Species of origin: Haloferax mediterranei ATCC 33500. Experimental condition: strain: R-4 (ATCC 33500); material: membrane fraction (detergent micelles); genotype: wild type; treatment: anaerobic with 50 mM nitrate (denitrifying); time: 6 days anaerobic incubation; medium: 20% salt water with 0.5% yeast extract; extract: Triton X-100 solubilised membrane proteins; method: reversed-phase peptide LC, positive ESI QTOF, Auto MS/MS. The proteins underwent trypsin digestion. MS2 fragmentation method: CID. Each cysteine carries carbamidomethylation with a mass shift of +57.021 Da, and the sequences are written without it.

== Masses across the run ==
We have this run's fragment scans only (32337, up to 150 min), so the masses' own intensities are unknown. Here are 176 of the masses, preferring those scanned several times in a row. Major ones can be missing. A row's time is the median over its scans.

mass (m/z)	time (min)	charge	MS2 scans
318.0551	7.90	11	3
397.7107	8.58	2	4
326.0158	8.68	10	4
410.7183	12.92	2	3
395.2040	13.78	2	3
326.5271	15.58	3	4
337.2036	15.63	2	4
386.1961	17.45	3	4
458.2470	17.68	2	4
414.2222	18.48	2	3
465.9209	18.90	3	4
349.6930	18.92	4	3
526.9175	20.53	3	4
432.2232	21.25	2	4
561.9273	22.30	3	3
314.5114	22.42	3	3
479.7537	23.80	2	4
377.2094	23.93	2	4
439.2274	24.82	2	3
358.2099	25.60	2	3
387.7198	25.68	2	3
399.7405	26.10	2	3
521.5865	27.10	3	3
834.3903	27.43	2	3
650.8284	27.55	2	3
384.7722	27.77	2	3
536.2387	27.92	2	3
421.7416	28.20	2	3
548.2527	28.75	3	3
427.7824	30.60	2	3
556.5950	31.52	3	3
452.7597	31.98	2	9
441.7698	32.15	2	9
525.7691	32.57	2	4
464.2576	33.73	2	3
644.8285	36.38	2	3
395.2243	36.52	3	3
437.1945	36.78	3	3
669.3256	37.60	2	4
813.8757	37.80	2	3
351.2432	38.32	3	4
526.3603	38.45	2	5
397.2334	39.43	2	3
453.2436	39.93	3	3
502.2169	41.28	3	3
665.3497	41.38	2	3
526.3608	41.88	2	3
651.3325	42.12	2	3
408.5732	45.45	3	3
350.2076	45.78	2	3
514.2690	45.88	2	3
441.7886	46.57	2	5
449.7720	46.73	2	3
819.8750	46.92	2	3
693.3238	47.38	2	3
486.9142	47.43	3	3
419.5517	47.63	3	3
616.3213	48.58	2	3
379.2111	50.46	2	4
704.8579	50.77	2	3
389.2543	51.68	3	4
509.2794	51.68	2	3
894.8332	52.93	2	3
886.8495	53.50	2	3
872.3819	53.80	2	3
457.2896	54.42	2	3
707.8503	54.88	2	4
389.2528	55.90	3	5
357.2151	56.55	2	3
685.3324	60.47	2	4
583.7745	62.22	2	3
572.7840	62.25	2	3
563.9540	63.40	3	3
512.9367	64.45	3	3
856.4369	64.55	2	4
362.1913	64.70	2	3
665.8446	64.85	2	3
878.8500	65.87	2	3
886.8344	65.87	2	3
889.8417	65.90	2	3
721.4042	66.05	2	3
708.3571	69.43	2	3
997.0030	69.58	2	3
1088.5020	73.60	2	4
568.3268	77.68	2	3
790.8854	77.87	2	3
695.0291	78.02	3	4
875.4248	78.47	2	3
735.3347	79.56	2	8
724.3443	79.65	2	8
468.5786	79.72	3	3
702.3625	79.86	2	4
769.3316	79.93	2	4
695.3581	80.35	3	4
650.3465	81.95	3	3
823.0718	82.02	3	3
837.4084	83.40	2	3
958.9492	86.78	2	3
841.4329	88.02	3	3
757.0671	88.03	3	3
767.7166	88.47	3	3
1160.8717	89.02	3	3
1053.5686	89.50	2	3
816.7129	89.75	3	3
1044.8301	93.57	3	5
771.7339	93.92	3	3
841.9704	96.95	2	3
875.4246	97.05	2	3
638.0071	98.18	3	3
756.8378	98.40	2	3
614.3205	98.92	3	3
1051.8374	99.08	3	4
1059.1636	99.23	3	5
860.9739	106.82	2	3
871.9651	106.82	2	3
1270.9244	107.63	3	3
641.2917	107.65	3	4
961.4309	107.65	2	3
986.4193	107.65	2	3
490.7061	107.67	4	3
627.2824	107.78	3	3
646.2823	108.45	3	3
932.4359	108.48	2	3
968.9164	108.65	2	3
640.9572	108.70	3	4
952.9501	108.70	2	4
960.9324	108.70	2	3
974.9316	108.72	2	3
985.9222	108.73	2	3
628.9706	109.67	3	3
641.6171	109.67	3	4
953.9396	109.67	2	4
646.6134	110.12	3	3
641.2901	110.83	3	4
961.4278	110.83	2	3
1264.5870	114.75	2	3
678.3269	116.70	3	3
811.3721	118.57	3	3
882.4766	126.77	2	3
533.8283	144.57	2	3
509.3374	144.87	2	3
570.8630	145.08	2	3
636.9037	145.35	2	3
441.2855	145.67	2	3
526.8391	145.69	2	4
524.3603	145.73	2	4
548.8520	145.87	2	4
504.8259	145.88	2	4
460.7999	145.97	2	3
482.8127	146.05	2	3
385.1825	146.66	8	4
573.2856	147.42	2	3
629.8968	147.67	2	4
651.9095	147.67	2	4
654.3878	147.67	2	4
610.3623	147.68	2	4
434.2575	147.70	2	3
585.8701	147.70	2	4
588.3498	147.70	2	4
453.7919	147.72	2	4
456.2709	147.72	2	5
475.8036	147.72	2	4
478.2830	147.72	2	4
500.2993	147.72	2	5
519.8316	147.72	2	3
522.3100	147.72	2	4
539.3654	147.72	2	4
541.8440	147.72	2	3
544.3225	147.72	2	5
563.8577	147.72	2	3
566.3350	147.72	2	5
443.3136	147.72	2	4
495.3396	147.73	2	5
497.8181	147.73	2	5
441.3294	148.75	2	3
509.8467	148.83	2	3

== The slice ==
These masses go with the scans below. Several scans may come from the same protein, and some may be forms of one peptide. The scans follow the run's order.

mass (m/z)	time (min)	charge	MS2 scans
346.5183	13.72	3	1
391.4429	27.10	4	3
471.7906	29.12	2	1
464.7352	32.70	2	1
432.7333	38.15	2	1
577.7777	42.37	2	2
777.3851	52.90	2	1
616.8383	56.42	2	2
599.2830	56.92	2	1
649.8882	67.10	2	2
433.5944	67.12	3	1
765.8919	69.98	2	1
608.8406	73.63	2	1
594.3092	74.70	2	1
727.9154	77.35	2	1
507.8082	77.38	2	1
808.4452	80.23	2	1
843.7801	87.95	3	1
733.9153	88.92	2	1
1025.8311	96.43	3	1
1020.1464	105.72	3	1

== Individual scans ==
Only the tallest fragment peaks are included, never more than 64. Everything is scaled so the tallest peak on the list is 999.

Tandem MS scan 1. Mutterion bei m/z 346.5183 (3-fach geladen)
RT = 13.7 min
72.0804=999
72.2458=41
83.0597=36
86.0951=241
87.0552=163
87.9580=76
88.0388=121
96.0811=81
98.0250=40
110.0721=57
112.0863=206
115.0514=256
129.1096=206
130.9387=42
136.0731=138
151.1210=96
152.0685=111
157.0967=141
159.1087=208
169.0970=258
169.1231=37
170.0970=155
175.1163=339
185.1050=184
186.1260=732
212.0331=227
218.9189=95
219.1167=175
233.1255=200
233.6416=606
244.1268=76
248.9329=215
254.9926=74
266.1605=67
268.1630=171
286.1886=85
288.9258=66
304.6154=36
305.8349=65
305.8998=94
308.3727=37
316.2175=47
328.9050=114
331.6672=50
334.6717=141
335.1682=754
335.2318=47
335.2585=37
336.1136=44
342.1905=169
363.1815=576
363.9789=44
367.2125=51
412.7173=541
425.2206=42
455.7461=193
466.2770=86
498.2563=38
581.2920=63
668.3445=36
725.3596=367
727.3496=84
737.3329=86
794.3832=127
Best hit: NVVGSDYKR
Confidence: very strong
Source protein: Cobalamin import system permease protein BtuC (btuC, I3R5N0)
Fragment annotation:
72.0804: V immonium
87.0552: a1
88.0388: D immonium
112.0863: R-NH3 immonium
136.0731: Y immonium
157.0967: VG internal
175.1163: y1
186.1260: a2
233.6416: y3(2+)
244.1268: VGS internal
286.1886: y2-NH3
334.6717: y5(2+)
363.1815: y6(2+)
412.7173: y7(2+)
466.2770: y3
668.3445: y5
725.3596: y6

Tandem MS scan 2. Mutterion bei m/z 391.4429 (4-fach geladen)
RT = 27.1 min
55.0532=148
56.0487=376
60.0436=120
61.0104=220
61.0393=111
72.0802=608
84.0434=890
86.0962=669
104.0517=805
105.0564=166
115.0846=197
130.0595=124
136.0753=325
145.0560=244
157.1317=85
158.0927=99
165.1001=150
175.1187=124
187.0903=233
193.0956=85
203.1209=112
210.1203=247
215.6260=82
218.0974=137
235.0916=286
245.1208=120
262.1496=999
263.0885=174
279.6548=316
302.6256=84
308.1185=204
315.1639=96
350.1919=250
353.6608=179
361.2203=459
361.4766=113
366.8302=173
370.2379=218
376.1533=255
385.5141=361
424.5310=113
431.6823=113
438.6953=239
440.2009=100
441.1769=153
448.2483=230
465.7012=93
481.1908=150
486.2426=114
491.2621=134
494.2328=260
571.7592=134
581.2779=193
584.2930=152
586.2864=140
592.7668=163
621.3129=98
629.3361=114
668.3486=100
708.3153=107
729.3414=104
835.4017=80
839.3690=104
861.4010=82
Best hit: no peptide assigned

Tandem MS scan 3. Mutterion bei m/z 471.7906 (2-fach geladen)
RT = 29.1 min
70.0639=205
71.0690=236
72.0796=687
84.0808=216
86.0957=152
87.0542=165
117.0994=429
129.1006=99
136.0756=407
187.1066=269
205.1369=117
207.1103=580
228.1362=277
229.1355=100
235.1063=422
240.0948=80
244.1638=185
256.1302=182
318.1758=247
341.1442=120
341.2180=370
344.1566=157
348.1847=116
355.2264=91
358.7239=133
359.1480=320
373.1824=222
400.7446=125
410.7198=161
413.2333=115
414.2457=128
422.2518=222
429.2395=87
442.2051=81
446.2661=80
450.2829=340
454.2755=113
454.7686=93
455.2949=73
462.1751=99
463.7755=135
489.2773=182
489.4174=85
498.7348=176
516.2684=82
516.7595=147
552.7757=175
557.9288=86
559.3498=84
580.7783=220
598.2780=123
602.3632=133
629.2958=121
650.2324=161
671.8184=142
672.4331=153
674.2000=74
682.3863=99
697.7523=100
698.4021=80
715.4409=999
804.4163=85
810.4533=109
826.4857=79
Best hit: VQLIK(+43.01)NGK
Confidence: moderate
Runners-up: VQLIKNGK(+43.01), very weak
These differ only in where the modification sits.
Source protein: Small ribosomal subunit protein uS12 (rps12, I3R1G7)
Fragment annotation (best match):
72.0796: V immonium
84.0808: K-NH3 immonium
86.0957: L/I immonium
87.0542: N immonium
129.1006: y1-H2O
187.1066: y2-NH3
228.1362: b2
318.1758: y3
341.2180: b3
422.2518: y7(2+)
489.2773: y4
602.3632: y5
715.4409: y6
826.4857: y7-NH3

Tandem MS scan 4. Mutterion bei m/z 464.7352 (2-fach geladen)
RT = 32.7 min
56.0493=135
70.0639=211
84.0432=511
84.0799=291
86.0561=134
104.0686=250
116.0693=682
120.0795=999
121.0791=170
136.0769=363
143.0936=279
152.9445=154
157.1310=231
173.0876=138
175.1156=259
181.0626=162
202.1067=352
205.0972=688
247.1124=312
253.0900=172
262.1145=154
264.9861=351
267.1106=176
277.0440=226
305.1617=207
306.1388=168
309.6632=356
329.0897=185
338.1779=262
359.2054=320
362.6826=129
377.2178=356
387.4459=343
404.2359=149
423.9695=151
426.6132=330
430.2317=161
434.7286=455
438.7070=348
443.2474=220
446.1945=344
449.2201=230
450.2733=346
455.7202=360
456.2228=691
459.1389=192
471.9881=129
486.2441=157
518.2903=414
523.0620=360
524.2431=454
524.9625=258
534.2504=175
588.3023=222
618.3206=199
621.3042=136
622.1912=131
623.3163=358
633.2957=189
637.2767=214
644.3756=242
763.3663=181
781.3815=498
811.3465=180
Best hit: FGTVGEYR
Confidence: strong
Source protein: Copper-containing nitrite reductase (sufI, I3R1X4)
Fragment annotation:
84.0432: E-H2O immonium
120.0795: F immonium
136.0769: Y immonium
175.1156: y1
205.0972: b2
306.1388: b3
338.1779: y2
362.6826: y6(2+)
449.2201: y3-H2O
455.7202: prec-H2O(2+)
456.2228: prec-NH3(2+)
524.2431: y4
623.3163: y5
763.3663: y7-H2O
781.3815: y7

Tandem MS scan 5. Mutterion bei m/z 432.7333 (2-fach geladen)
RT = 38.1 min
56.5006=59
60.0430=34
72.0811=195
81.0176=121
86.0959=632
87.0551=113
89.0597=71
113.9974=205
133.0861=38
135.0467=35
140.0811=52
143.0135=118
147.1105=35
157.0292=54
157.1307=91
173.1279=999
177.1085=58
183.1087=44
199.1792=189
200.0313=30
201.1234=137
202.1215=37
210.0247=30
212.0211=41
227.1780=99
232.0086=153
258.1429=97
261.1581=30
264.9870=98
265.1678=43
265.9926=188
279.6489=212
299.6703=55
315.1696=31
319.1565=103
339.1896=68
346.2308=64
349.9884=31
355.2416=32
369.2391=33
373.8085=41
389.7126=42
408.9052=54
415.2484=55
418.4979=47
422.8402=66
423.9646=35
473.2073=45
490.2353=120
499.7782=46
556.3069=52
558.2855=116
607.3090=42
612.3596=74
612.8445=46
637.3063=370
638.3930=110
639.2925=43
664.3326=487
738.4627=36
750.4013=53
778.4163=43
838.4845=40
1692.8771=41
Best hit: SLGMSIEK
Confidence: weak
Source protein: Cobalamin import system permease protein BtuC (btuC, I3R5N0), if the peptide is right
Fragment annotation:
60.0430: S immonium
86.0959: L/I immonium
147.1105: y1
173.1279: a2
201.1234: b2
258.1429: b3
607.3090: y5
664.3326: y6

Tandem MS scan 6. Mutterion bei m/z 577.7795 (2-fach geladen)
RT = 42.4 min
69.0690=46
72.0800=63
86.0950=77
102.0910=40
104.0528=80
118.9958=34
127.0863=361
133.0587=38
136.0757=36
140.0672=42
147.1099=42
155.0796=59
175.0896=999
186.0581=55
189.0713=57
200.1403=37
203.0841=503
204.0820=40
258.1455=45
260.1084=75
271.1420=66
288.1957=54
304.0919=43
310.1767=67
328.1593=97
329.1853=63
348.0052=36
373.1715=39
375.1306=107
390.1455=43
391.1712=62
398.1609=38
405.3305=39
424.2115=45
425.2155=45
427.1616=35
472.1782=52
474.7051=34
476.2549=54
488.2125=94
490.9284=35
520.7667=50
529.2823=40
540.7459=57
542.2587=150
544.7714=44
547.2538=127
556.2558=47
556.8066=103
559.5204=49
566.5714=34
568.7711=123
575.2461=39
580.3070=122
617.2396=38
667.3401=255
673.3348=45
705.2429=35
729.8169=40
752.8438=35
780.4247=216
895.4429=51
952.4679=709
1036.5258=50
Best hit: AMGDLSGVNYK
Confidence: very strong
Source protein: Small ribosomal subunit protein uS12 (rps12, I3R1G7)
Fragment annotation:
72.0800: V immonium
86.0950: L/I immonium
104.0528: M immonium
136.0757: Y immonium
147.1099: y1
175.0896: a2
203.0841: b2
258.1455: LSG internal
260.1084: b3
304.0919: MGD internal
310.1767: y2
373.1715: GDLS internal
375.1306: b4
424.2115: y3
488.2125: b5
542.2587: y10(2+)
547.2538: a6
568.7711: prec-H2O(2+)
575.2461: b6
580.3070: y5
667.3401: y6
780.4247: y7
895.4429: y8
952.4679: y9

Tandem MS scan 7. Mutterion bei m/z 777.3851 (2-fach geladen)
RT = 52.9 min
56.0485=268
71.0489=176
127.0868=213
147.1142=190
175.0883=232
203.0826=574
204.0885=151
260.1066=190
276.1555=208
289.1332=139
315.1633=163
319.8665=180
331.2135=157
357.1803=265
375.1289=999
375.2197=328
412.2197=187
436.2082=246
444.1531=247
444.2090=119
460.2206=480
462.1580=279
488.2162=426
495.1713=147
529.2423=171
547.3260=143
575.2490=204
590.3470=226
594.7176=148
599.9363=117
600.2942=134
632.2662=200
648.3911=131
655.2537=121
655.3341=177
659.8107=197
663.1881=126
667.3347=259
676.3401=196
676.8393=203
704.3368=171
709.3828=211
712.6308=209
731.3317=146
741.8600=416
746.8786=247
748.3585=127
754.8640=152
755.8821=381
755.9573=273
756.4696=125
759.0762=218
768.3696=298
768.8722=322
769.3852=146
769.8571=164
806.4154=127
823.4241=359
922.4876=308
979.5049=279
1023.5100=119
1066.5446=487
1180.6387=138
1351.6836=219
Relative to scan 6, this peptide measures about 399.21 Da heavier. Recurring here: scan 6's b2, b3, b4, b5, b6 and y1. Moved by the same mass: scan 6's y2 to 709.3828 (y5 here), y3 to 823.4241 (y6 here), y5 to 979.5049 (y8 here), y6 to 1066.5446 (y9 here), y9 to 1351.6836 (y12 here).
Best hit: AMGDLSGVNYK(+43.01)VEK
Confidence: strong
Source protein: Small ribosomal subunit protein uS12 (rps12, I3R1G7)
Fragment annotation:
147.1142: y1
175.0883: a2
203.0826: b2
204.0885: b2 isotope
260.1066: b3
276.1555: y2
375.1289: b4
375.2197: y3
460.2206: a5
488.2162: b5
575.2490: b6
632.2662: b7
667.3347: y12-H2O(2+)
676.3401: y12(2+)
676.8393: y12(2+) isotope
704.3368: b13(2+)
709.3828: y5
731.3317: b8
741.8600: y13(2+)
768.3696: prec-H2O(2+)
768.8722: prec-NH3(2+)
806.4154: y6-NH3
823.4241: y6
922.4876: y7
979.5049: y8
1066.5446: y9
1351.6836: y12

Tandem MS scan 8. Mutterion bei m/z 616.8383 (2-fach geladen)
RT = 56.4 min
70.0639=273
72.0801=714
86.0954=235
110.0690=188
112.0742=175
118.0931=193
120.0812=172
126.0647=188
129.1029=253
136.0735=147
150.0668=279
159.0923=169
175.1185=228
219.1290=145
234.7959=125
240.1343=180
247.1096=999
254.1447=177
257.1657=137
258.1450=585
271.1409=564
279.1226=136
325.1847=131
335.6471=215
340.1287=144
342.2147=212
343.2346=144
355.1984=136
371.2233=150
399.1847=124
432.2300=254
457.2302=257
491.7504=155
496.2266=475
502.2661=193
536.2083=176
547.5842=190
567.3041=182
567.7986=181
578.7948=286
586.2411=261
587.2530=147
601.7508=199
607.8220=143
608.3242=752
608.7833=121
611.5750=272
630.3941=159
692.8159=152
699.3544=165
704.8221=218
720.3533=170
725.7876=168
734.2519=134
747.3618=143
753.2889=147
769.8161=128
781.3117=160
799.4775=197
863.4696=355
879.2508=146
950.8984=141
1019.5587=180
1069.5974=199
Best hit: VNGVSM(+15.99)IELVR
Confidence: very strong
Source protein: Small ribosomal subunit protein uS12 (rps12, I3R1G7)
Fragment annotation:
72.0801: V immonium
86.0954: L/I immonium
175.1185: y1
271.1409: b3
567.3041: y10(2+)
587.2530: b6-NH3
608.3242: prec-NH3(2+)
699.3544: b7-H2O
863.4696: y7
1019.5587: y9
1069.5974: y10-CH4SO

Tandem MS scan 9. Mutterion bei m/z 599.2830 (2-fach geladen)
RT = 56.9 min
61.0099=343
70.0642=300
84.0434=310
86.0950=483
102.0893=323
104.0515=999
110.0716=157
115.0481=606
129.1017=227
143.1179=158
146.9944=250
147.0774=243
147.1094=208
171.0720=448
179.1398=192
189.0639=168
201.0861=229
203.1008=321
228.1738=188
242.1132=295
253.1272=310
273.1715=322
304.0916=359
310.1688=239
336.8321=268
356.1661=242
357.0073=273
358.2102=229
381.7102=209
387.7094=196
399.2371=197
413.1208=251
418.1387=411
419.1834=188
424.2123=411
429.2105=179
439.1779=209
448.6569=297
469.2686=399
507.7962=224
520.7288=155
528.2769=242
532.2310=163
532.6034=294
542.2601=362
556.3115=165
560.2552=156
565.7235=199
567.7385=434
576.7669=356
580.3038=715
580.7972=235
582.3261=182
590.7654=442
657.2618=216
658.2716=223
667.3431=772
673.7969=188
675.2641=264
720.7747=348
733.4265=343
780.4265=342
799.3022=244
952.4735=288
Against scan 6, the neutral mass is about 43.01 Da heavier. The peaks in common include that scan's y3, y5, y6, y7, y9 and y10(2+). Shifted by that mass: that scan's b4 to 418.1387.
Best hit: (+43.01)-AMGDLSGVNYK
Confidence: strong
Source protein: Small ribosomal subunit protein uS12 (rps12, I3R1G7)
Fragment annotation:
86.0950: L/I immonium
104.0515: M immonium
115.0481: b1
129.1017: y1-H2O
381.7102: y7-H2O(2+)
418.1387: b4
424.2123: y3
542.2601: y10(2+)
580.3038: y5
590.7654: prec-NH3(2+)
657.2618: b7-H2O
667.3431: y6
675.2641: b7
780.4265: y7
952.4735: y9

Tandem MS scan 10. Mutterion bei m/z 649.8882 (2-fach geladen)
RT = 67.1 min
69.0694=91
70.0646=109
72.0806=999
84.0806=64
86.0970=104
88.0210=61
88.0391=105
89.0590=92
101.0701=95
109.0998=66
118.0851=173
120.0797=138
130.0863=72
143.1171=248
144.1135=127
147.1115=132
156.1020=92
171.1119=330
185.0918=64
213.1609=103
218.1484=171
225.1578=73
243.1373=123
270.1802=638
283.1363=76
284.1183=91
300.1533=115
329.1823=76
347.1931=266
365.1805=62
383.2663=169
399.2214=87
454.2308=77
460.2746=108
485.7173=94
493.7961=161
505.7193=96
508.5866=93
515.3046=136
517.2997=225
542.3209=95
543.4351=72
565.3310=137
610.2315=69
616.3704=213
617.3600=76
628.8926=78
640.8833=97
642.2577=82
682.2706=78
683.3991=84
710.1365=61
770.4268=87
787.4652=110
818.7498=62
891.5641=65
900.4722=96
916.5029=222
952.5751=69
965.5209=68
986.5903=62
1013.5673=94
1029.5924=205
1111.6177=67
Best hit: GIVLEK(+43.01)VGIEAK
Confidence: strong
Source protein: Small ribosomal subunit protein uS12 (rps12, I3R1G7)
Fragment annotation:
72.0806: V immonium
84.0806: K-NH3 immonium
86.0970: L/I immonium
130.0863: y1-NH3
143.1171: a2
147.1115: y1
171.1119: b2
213.1609: IV internal
218.1484: y2
270.1802: b3
300.1533: GIE internal
329.1823: y3-H2O
347.1931: y3
383.2663: b4
399.2214: VGIE internal
460.2746: y4
515.3046: y9(2+)
517.2997: y5
616.3704: y6
640.8833: prec-H2O(2+)
683.3991: b6
770.4268: y7-NH3
787.4652: y7
916.5029: y8
952.5751: b9
1029.5924: y9
1111.6177: y10-NH3

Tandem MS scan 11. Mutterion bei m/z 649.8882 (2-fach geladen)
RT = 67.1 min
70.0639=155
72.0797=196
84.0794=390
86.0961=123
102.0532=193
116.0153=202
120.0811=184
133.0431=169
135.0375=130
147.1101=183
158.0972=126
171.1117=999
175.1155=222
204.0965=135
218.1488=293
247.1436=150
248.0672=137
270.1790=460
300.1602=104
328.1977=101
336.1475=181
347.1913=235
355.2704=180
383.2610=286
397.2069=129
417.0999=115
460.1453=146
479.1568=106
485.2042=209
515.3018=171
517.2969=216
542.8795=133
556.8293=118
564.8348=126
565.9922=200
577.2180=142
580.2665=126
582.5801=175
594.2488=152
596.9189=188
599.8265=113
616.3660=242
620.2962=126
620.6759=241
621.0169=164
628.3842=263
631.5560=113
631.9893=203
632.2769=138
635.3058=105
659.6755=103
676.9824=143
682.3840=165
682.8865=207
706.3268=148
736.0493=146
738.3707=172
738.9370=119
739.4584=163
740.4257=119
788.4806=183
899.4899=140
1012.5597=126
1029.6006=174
The same precursor as scan 10 and at about the same time. The peaks in common include scan 10's b4, y1, y2, y3, y5, y6, y9 and y9(2+).
Best hit: GIVLEK(+43.01)VGIEAK
Confidence: strong
Source protein: Small ribosomal subunit protein uS12 (rps12, I3R1G7)
Fragment annotation:
72.0797: V immonium
84.0794: K-NH3 immonium
86.0961: L/I immonium
102.0532: E immonium
147.1101: y1
171.1117: b2
218.1488: y2
270.1790: b3
328.1977: K(+43.01)VG internal
347.1913: y3
355.2704: a4
383.2610: b4
515.3018: y9(2+)
517.2969: y5
564.8348: y10(2+)
616.3660: y6
899.4899: y8-NH3
1012.5597: y9-NH3
1029.6006: y9

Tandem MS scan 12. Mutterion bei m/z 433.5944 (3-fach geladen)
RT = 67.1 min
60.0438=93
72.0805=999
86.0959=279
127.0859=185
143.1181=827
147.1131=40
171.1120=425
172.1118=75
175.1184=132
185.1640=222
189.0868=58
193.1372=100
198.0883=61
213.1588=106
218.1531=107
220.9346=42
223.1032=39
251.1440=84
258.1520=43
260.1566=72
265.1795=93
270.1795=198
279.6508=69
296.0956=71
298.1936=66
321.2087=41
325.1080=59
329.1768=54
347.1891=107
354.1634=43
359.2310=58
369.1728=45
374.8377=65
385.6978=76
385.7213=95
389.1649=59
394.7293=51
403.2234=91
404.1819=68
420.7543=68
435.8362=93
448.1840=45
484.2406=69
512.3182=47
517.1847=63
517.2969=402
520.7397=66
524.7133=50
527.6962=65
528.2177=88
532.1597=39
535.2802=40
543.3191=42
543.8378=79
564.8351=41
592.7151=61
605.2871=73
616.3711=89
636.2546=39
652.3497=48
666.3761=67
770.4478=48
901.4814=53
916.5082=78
The same neutral mass as scan 10, at another charge and at about the same time. Recurring here: that scan's b2, b3, y1, y2, y3, y5, y6 and y8.
Best hit: GIVLEK(+43.01)VGIEAK
Confidence: strong
Source protein: Small ribosomal subunit protein uS12 (rps12, I3R1G7)
Fragment annotation:
72.0805: V immonium
86.0959: L/I immonium
143.1181: a2
147.1131: y1
171.1120: b2
185.1640: IV-CO internal
213.1588: IV internal
218.1531: y2
270.1795: b3
329.1768: y3-H2O
347.1891: y3
385.7213: y7-NH3(2+)
517.2969: y5
564.8351: y10(2+)
616.3711: y6
666.3761: b6-NH3
770.4478: y7-NH3
916.5082: y8

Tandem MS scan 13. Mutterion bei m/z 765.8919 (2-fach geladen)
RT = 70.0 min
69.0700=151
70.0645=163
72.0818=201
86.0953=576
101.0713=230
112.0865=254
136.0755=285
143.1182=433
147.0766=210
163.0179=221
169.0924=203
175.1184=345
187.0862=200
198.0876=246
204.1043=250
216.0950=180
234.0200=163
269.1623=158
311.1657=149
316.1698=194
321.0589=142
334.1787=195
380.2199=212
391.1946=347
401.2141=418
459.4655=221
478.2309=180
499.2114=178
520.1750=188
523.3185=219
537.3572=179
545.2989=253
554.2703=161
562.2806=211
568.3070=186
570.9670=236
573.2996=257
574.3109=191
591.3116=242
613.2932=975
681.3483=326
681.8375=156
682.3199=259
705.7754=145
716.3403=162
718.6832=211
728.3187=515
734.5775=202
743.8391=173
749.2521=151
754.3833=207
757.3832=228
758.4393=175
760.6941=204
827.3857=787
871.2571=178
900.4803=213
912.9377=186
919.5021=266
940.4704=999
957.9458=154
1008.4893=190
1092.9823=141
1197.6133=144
Best hit: GLYGSIIVDPDPER
Confidence: very strong
Source protein: Copper-containing nitrite reductase (sufI, I3R1X4)
Fragment annotation:
70.0645: P immonium
72.0818: V immonium
86.0953: L/I immonium
112.0865: R-NH3 immonium
136.0755: Y immonium
143.1182: a2
175.1184: y1
334.1787: b3
391.1946: b4
401.2141: y3
478.2309: b5
499.2114: y4-NH3
562.2806: y10-NH3(2+)
573.2996: b6-H2O
591.3116: b6
613.2932: y5
728.3187: y6
757.3832: prec-NH3(2+)
827.3857: y7
900.4803: b9-H2O
940.4704: y8
1197.6133: y11

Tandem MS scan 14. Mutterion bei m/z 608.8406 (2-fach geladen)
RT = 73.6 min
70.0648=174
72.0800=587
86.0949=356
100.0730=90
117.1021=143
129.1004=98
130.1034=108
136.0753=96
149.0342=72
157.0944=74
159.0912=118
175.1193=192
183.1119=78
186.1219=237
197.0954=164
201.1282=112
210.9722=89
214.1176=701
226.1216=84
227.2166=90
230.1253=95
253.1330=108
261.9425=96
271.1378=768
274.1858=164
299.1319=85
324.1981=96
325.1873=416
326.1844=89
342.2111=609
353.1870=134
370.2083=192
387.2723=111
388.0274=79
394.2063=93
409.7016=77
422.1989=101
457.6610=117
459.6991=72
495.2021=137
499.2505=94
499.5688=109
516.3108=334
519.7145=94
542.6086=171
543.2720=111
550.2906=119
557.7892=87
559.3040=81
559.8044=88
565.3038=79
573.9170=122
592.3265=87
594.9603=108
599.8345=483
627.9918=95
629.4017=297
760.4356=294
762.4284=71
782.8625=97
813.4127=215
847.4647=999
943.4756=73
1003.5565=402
Compared with scan 8, the neutral mass is about 16.00 Da lighter. Recurring here: that scan's b3 and y1. Moved by the same mass, divided by the ion's charge: scan 8's y7 to 847.4647, y9 to 1003.5565, y10(2+) to 559.3040.
Best hit: VNGVSMIELVR
Confidence: very strong
Source protein: Small ribosomal subunit protein uS12 (rps12, I3R1G7)
Fragment annotation:
72.0800: V immonium
86.0949: L/I immonium
175.1193: y1
186.1219: a2
197.0954: b2-NH3
214.1176: b2
253.1330: b3-H2O
271.1378: b3
274.1858: y2
342.2111: a4
353.1870: b4-NH3
370.2083: b4
387.2723: y3
516.3108: y4
550.2906: y10-H2O(2+)
559.3040: y10(2+)
559.8044: y10(2+) isotope
599.8345: prec-H2O(2+)
629.4017: y5
760.4356: y6
847.4647: y7
943.4756: b9
1003.5565: y9

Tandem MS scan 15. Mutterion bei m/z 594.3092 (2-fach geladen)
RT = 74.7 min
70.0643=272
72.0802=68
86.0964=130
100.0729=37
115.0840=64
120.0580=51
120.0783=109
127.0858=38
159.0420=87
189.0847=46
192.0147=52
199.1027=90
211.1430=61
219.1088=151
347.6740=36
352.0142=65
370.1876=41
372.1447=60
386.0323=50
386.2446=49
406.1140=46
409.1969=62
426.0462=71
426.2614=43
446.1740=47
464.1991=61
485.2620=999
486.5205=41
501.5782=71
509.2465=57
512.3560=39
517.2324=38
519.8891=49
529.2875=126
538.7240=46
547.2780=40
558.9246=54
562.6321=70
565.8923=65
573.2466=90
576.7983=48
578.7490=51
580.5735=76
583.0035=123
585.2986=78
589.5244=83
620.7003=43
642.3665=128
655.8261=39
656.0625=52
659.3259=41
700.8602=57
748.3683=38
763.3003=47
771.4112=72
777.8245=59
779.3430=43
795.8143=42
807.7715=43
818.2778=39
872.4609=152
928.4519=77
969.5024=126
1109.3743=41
Best hit: FAPTELPWAR
Confidence: strong
Source protein: Dehydrogenase (HFX_0489, I3R1W1)
Fragment annotation:
70.0643: P immonium
86.0964: L/I immonium
120.0783: F immonium
211.1430: LP internal
219.1088: b2
485.2620: y8(2+)
529.2875: y4
585.2986: prec-H2O(2+)
642.3665: y5
771.4112: y6
872.4609: y7
969.5024: y8

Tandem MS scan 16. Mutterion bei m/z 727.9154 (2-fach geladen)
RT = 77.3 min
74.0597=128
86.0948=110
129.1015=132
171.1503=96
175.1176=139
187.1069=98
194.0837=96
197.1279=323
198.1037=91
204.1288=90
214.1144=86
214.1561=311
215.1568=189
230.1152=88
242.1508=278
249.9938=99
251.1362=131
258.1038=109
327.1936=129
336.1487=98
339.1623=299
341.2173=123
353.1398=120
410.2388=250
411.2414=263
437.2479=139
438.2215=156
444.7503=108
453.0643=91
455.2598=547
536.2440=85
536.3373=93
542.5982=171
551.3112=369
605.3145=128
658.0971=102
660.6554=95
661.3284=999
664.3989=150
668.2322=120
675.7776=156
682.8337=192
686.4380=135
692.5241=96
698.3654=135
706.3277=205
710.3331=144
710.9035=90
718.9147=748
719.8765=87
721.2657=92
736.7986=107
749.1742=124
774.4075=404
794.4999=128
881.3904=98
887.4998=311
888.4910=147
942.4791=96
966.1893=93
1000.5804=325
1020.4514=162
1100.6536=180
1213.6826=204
Best hit: QLNVLLLGEQTAR
Confidence: strong
Source protein: Cobalamin import system permease protein BtuC (btuC, I3R5N0)
Fragment annotation:
74.0597: T immonium
86.0948: L/I immonium
175.1176: y1
214.1561: a2
230.1152: QT internal
242.1508: b2
339.1623: b3-NH3
437.2479: b4-H2O
455.2598: b4
551.3112: b5-NH3
661.3284: y6
664.3989: b6-NH3
718.9147: prec-H2O(2+)
774.4075: y7
794.4999: b7
887.4998: y8
1000.5804: y9
1213.6826: y11

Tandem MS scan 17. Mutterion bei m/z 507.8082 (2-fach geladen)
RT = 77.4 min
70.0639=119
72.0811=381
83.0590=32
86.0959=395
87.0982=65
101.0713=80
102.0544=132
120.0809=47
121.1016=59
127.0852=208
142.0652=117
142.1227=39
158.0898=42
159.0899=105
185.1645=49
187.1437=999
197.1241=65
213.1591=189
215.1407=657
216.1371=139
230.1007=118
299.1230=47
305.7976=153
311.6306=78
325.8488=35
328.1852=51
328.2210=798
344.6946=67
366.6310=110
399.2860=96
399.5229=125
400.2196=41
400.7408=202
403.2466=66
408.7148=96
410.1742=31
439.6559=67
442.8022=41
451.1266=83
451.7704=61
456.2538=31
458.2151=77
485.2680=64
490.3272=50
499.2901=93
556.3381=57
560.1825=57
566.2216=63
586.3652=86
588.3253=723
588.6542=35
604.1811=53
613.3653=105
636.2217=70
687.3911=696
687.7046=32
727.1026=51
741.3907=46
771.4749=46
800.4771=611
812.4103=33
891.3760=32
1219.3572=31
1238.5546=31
Best hit: TLIVWNIR
Confidence: very strong
Source protein: Cobalamin import system permease protein BtuC (btuC, I3R5N0)
Fragment annotation:
72.0811: V immonium
86.0959: L/I immonium
87.0982: L/I immonium isotope
158.0898: y1-NH3
159.0899: W immonium
185.1645: IV-CO internal
187.1437: a2
213.1591: IV internal
215.1407: b2
328.2210: b3
400.7408: y6(2+)
499.2901: prec-NH3(2+)
588.3253: y4
613.3653: b5
687.3911: y5
800.4771: y6

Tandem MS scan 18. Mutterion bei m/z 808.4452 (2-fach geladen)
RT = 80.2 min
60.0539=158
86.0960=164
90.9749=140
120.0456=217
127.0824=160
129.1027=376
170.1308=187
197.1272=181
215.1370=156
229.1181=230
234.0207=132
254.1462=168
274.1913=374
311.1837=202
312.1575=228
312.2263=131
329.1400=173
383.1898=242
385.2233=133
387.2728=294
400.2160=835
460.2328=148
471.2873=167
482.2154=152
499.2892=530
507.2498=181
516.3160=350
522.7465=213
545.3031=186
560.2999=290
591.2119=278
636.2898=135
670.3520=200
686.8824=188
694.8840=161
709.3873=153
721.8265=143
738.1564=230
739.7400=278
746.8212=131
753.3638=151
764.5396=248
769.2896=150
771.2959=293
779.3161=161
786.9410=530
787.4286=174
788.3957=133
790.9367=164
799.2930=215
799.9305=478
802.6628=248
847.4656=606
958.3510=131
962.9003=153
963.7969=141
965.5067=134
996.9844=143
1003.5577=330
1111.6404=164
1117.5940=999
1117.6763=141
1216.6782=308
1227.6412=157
Compared with scan 14, the neutral mass is about 399.21 Da heavier. The peaks in common include that scan's y2, y3, y4, y7 and y9. Shifted by that mass: that scan's b3 to 670.3520 (b6 here).
Best hit: VEK(+43.01)VNGVSMIELVR
Confidence: strong
Runners-up: (+43.01)-VEKVNGVSMIELVR, very weak
These differ only in where the modification sits.
Source protein: Small ribosomal subunit protein uS12 (rps12, I3R1G7)
Fragment annotation (best match):
86.0960: L/I immonium
229.1181: b2
274.1913: y2
383.1898: b3-NH3
387.2728: y3
400.2160: b3
499.2892: b4
516.3160: y4
670.3520: b6
799.9305: prec-NH3(2+)
847.4656: y7
1003.5577: y9
1117.5940: y10
1216.6782: y11

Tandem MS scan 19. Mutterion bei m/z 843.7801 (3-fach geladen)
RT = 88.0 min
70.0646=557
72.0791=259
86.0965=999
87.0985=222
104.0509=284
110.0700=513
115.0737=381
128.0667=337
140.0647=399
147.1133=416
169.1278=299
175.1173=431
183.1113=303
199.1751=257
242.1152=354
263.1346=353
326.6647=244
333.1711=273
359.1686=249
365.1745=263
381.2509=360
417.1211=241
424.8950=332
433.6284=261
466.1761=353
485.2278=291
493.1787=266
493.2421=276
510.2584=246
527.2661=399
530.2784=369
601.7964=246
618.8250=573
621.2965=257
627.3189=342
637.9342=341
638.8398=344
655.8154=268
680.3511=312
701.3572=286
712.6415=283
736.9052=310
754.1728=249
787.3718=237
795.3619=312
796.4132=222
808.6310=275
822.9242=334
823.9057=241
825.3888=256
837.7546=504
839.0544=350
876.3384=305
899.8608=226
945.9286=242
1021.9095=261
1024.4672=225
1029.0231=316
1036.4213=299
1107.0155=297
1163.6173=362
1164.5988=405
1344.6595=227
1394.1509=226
Best hit: no reliable match

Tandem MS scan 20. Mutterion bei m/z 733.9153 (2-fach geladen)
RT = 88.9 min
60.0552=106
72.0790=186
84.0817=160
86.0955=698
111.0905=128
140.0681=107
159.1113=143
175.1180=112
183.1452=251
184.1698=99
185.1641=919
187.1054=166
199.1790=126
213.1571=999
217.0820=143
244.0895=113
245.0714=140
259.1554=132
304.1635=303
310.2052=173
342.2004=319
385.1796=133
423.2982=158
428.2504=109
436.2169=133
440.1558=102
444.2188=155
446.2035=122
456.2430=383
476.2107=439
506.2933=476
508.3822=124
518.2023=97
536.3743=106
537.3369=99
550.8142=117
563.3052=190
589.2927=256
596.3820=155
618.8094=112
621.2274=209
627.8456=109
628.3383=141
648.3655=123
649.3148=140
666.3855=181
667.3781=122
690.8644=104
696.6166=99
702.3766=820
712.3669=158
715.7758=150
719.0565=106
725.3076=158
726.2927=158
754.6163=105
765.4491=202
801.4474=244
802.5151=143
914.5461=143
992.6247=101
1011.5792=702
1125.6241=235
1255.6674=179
Best hit: LVENPLVLIGDER
Confidence: very strong
Source protein: Dehydrogenase (HFX_0489, I3R1W1)
Fragment annotation:
72.0790: V immonium
86.0955: L/I immonium
175.1180: y1
185.1641: a2
213.1571: b2
304.1635: y2
342.2004: b3
423.2982: PLVL internal
428.2504: a4
456.2430: b4
476.2107: y4
506.2933: y9(2+)
589.2927: y5
627.8456: y11(2+)
648.3655: b6-H2O
666.3855: b6
702.3766: y6
765.4491: b7
801.4474: y7
914.5461: y8
1011.5792: y9
1125.6241: y10

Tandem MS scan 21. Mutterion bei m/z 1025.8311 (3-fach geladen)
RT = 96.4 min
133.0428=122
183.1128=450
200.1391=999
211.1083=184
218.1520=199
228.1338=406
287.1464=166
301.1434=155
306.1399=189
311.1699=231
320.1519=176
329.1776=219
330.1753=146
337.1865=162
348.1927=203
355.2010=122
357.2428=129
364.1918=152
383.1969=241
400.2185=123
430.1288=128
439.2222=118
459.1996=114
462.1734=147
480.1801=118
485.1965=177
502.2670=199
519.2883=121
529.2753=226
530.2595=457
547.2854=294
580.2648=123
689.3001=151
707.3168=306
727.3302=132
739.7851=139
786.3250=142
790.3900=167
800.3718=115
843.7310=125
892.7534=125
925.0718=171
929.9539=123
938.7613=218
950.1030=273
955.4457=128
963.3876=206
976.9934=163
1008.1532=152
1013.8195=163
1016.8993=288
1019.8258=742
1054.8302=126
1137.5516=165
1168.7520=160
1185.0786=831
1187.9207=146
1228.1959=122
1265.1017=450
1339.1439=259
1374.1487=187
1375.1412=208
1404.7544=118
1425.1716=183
Best hit: QVTAFCPGDGAISFIDEHDEVTIAGIGGAK
Confidence: weak
Source protein: Small ribosomal subunit protein uS12 (rps12, I3R1G7), if the peptide is right
Fragment annotation:
133.0428: C(cam) immonium
200.1391: a2
211.1083: b2-NH3
218.1520: y2
228.1338: b2
311.1699: b3-H2O
329.1776: b3
348.1927: ISF internal
383.1969: b4-NH3
400.2185: b4
519.2883: a5
529.2753: b5-H2O
530.2595: b5-NH3
547.2854: b5
689.3001: b6-H2O
707.3168: b6
929.9539: y18(2+)
1019.8258: prec-H2O(3+)
1185.0786: y24(2+)
1265.1017: y25(2+)
1374.1487: y27(2+)

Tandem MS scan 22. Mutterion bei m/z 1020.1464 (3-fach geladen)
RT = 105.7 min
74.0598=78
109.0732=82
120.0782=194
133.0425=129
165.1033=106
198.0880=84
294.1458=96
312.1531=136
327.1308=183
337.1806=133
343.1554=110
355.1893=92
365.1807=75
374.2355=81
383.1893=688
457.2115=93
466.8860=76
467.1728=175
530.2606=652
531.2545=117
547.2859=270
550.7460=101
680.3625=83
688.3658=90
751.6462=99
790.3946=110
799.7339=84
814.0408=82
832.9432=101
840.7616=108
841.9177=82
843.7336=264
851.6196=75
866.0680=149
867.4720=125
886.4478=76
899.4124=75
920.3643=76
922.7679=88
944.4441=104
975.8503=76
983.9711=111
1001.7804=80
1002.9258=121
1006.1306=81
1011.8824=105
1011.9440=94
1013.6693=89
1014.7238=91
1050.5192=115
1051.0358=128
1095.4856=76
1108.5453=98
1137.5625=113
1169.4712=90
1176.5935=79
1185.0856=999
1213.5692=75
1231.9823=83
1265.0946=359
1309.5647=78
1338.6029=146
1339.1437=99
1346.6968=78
Best hit: (-17.03)-QVTAFCPGDGAISFIDEHDEVTIAGIGGAK
Confidence: weak
Source protein: Small ribosomal subunit protein uS12 (rps12, I3R1G7), if the peptide is right
Fragment annotation:
74.0598: y1(2+)
120.0782: F immonium
133.0425: C(cam) immonium
294.1458: b3-H2O
312.1531: b3
327.1308: PGDG internal
365.1807: b4-H2O
383.1893: b4
530.2606: b5
886.4478: y17(2+)
1050.5192: y21(2+)
1176.5935: y24-NH3(2+)
1185.0856: y24(2+)
1265.0946: y25(2+)

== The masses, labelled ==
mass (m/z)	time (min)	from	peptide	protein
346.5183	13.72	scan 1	NVVGSDYKR	btuC
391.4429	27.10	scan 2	unassigned	-
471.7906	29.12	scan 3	VQLIK(+43.01)NGK (site uncertain)	rps12
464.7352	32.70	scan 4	FGTVGEYR	sufI
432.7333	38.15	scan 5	SLGMSIEK (uncertain)	btuC, if the peptide is right
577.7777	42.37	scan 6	AMGDLSGVNYK	rps12
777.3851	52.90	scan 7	AMGDLSGVNYK(+43.01)VEK	rps12
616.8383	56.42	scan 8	VNGVSM(+15.99)IELVR	rps12
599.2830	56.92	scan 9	(+43.01)-AMGDLSGVNYK	rps12
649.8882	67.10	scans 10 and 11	GIVLEK(+43.01)VGIEAK	rps12
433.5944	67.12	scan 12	GIVLEK(+43.01)VGIEAK	rps12
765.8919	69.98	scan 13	GLYGSIIVDPDPER	sufI
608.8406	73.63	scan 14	VNGVSMIELVR	rps12
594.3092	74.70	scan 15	FAPTELPWAR	Dehydrogenase (I3R1W1)
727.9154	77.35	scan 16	QLNVLLLGEQTAR	btuC
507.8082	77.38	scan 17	TLIVWNIR	btuC
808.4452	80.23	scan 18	VEK(+43.01)VNGVSMIELVR (site uncertain)	rps12
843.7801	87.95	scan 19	unassigned	-
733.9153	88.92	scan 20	LVENPLVLIGDER	Dehydrogenase (I3R1W1)
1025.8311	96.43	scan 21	QVTAFCPGDGAISFIDEHDEVTIAGIGGAK (uncertain)	rps12, if the peptide is right
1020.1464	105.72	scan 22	(-17.03)-QVTAFCPGDGAISFIDEHDEVTIAGIGGAK (uncertain)	rps12, if the peptide is right

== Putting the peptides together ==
- Scans 1, 16 and 17: 3 peptides of Cobalamin import system permease protein BtuC (btuC, I3R5N0). These scans cover residues 92-99, 254-266 and 310-318 of its 374 residues. Scan 5 may belong here too.
- Scans 3, 6, 7, 8, 9, 10, 11, 12, 14 and 18: 6 peptides of Small ribosomal subunit protein uS12 (rps12, I3R1G7). These scans cover residues 47-58, 70-77 and 110-134 of its 142 residues. Scans 21 and 22 may belong here too.
- Scans 4 and 13: 2 peptides of Copper-containing nitrite reductase (sufI, I3R1X4). These scans cover residues 70-77 and 224-237 of its 421 residues.
- Scans 15 and 20: 2 peptides of Dehydrogenase (HFX_0489, I3R1W1). These scans cover residues 107-116 and 164-176 of its 399 residues.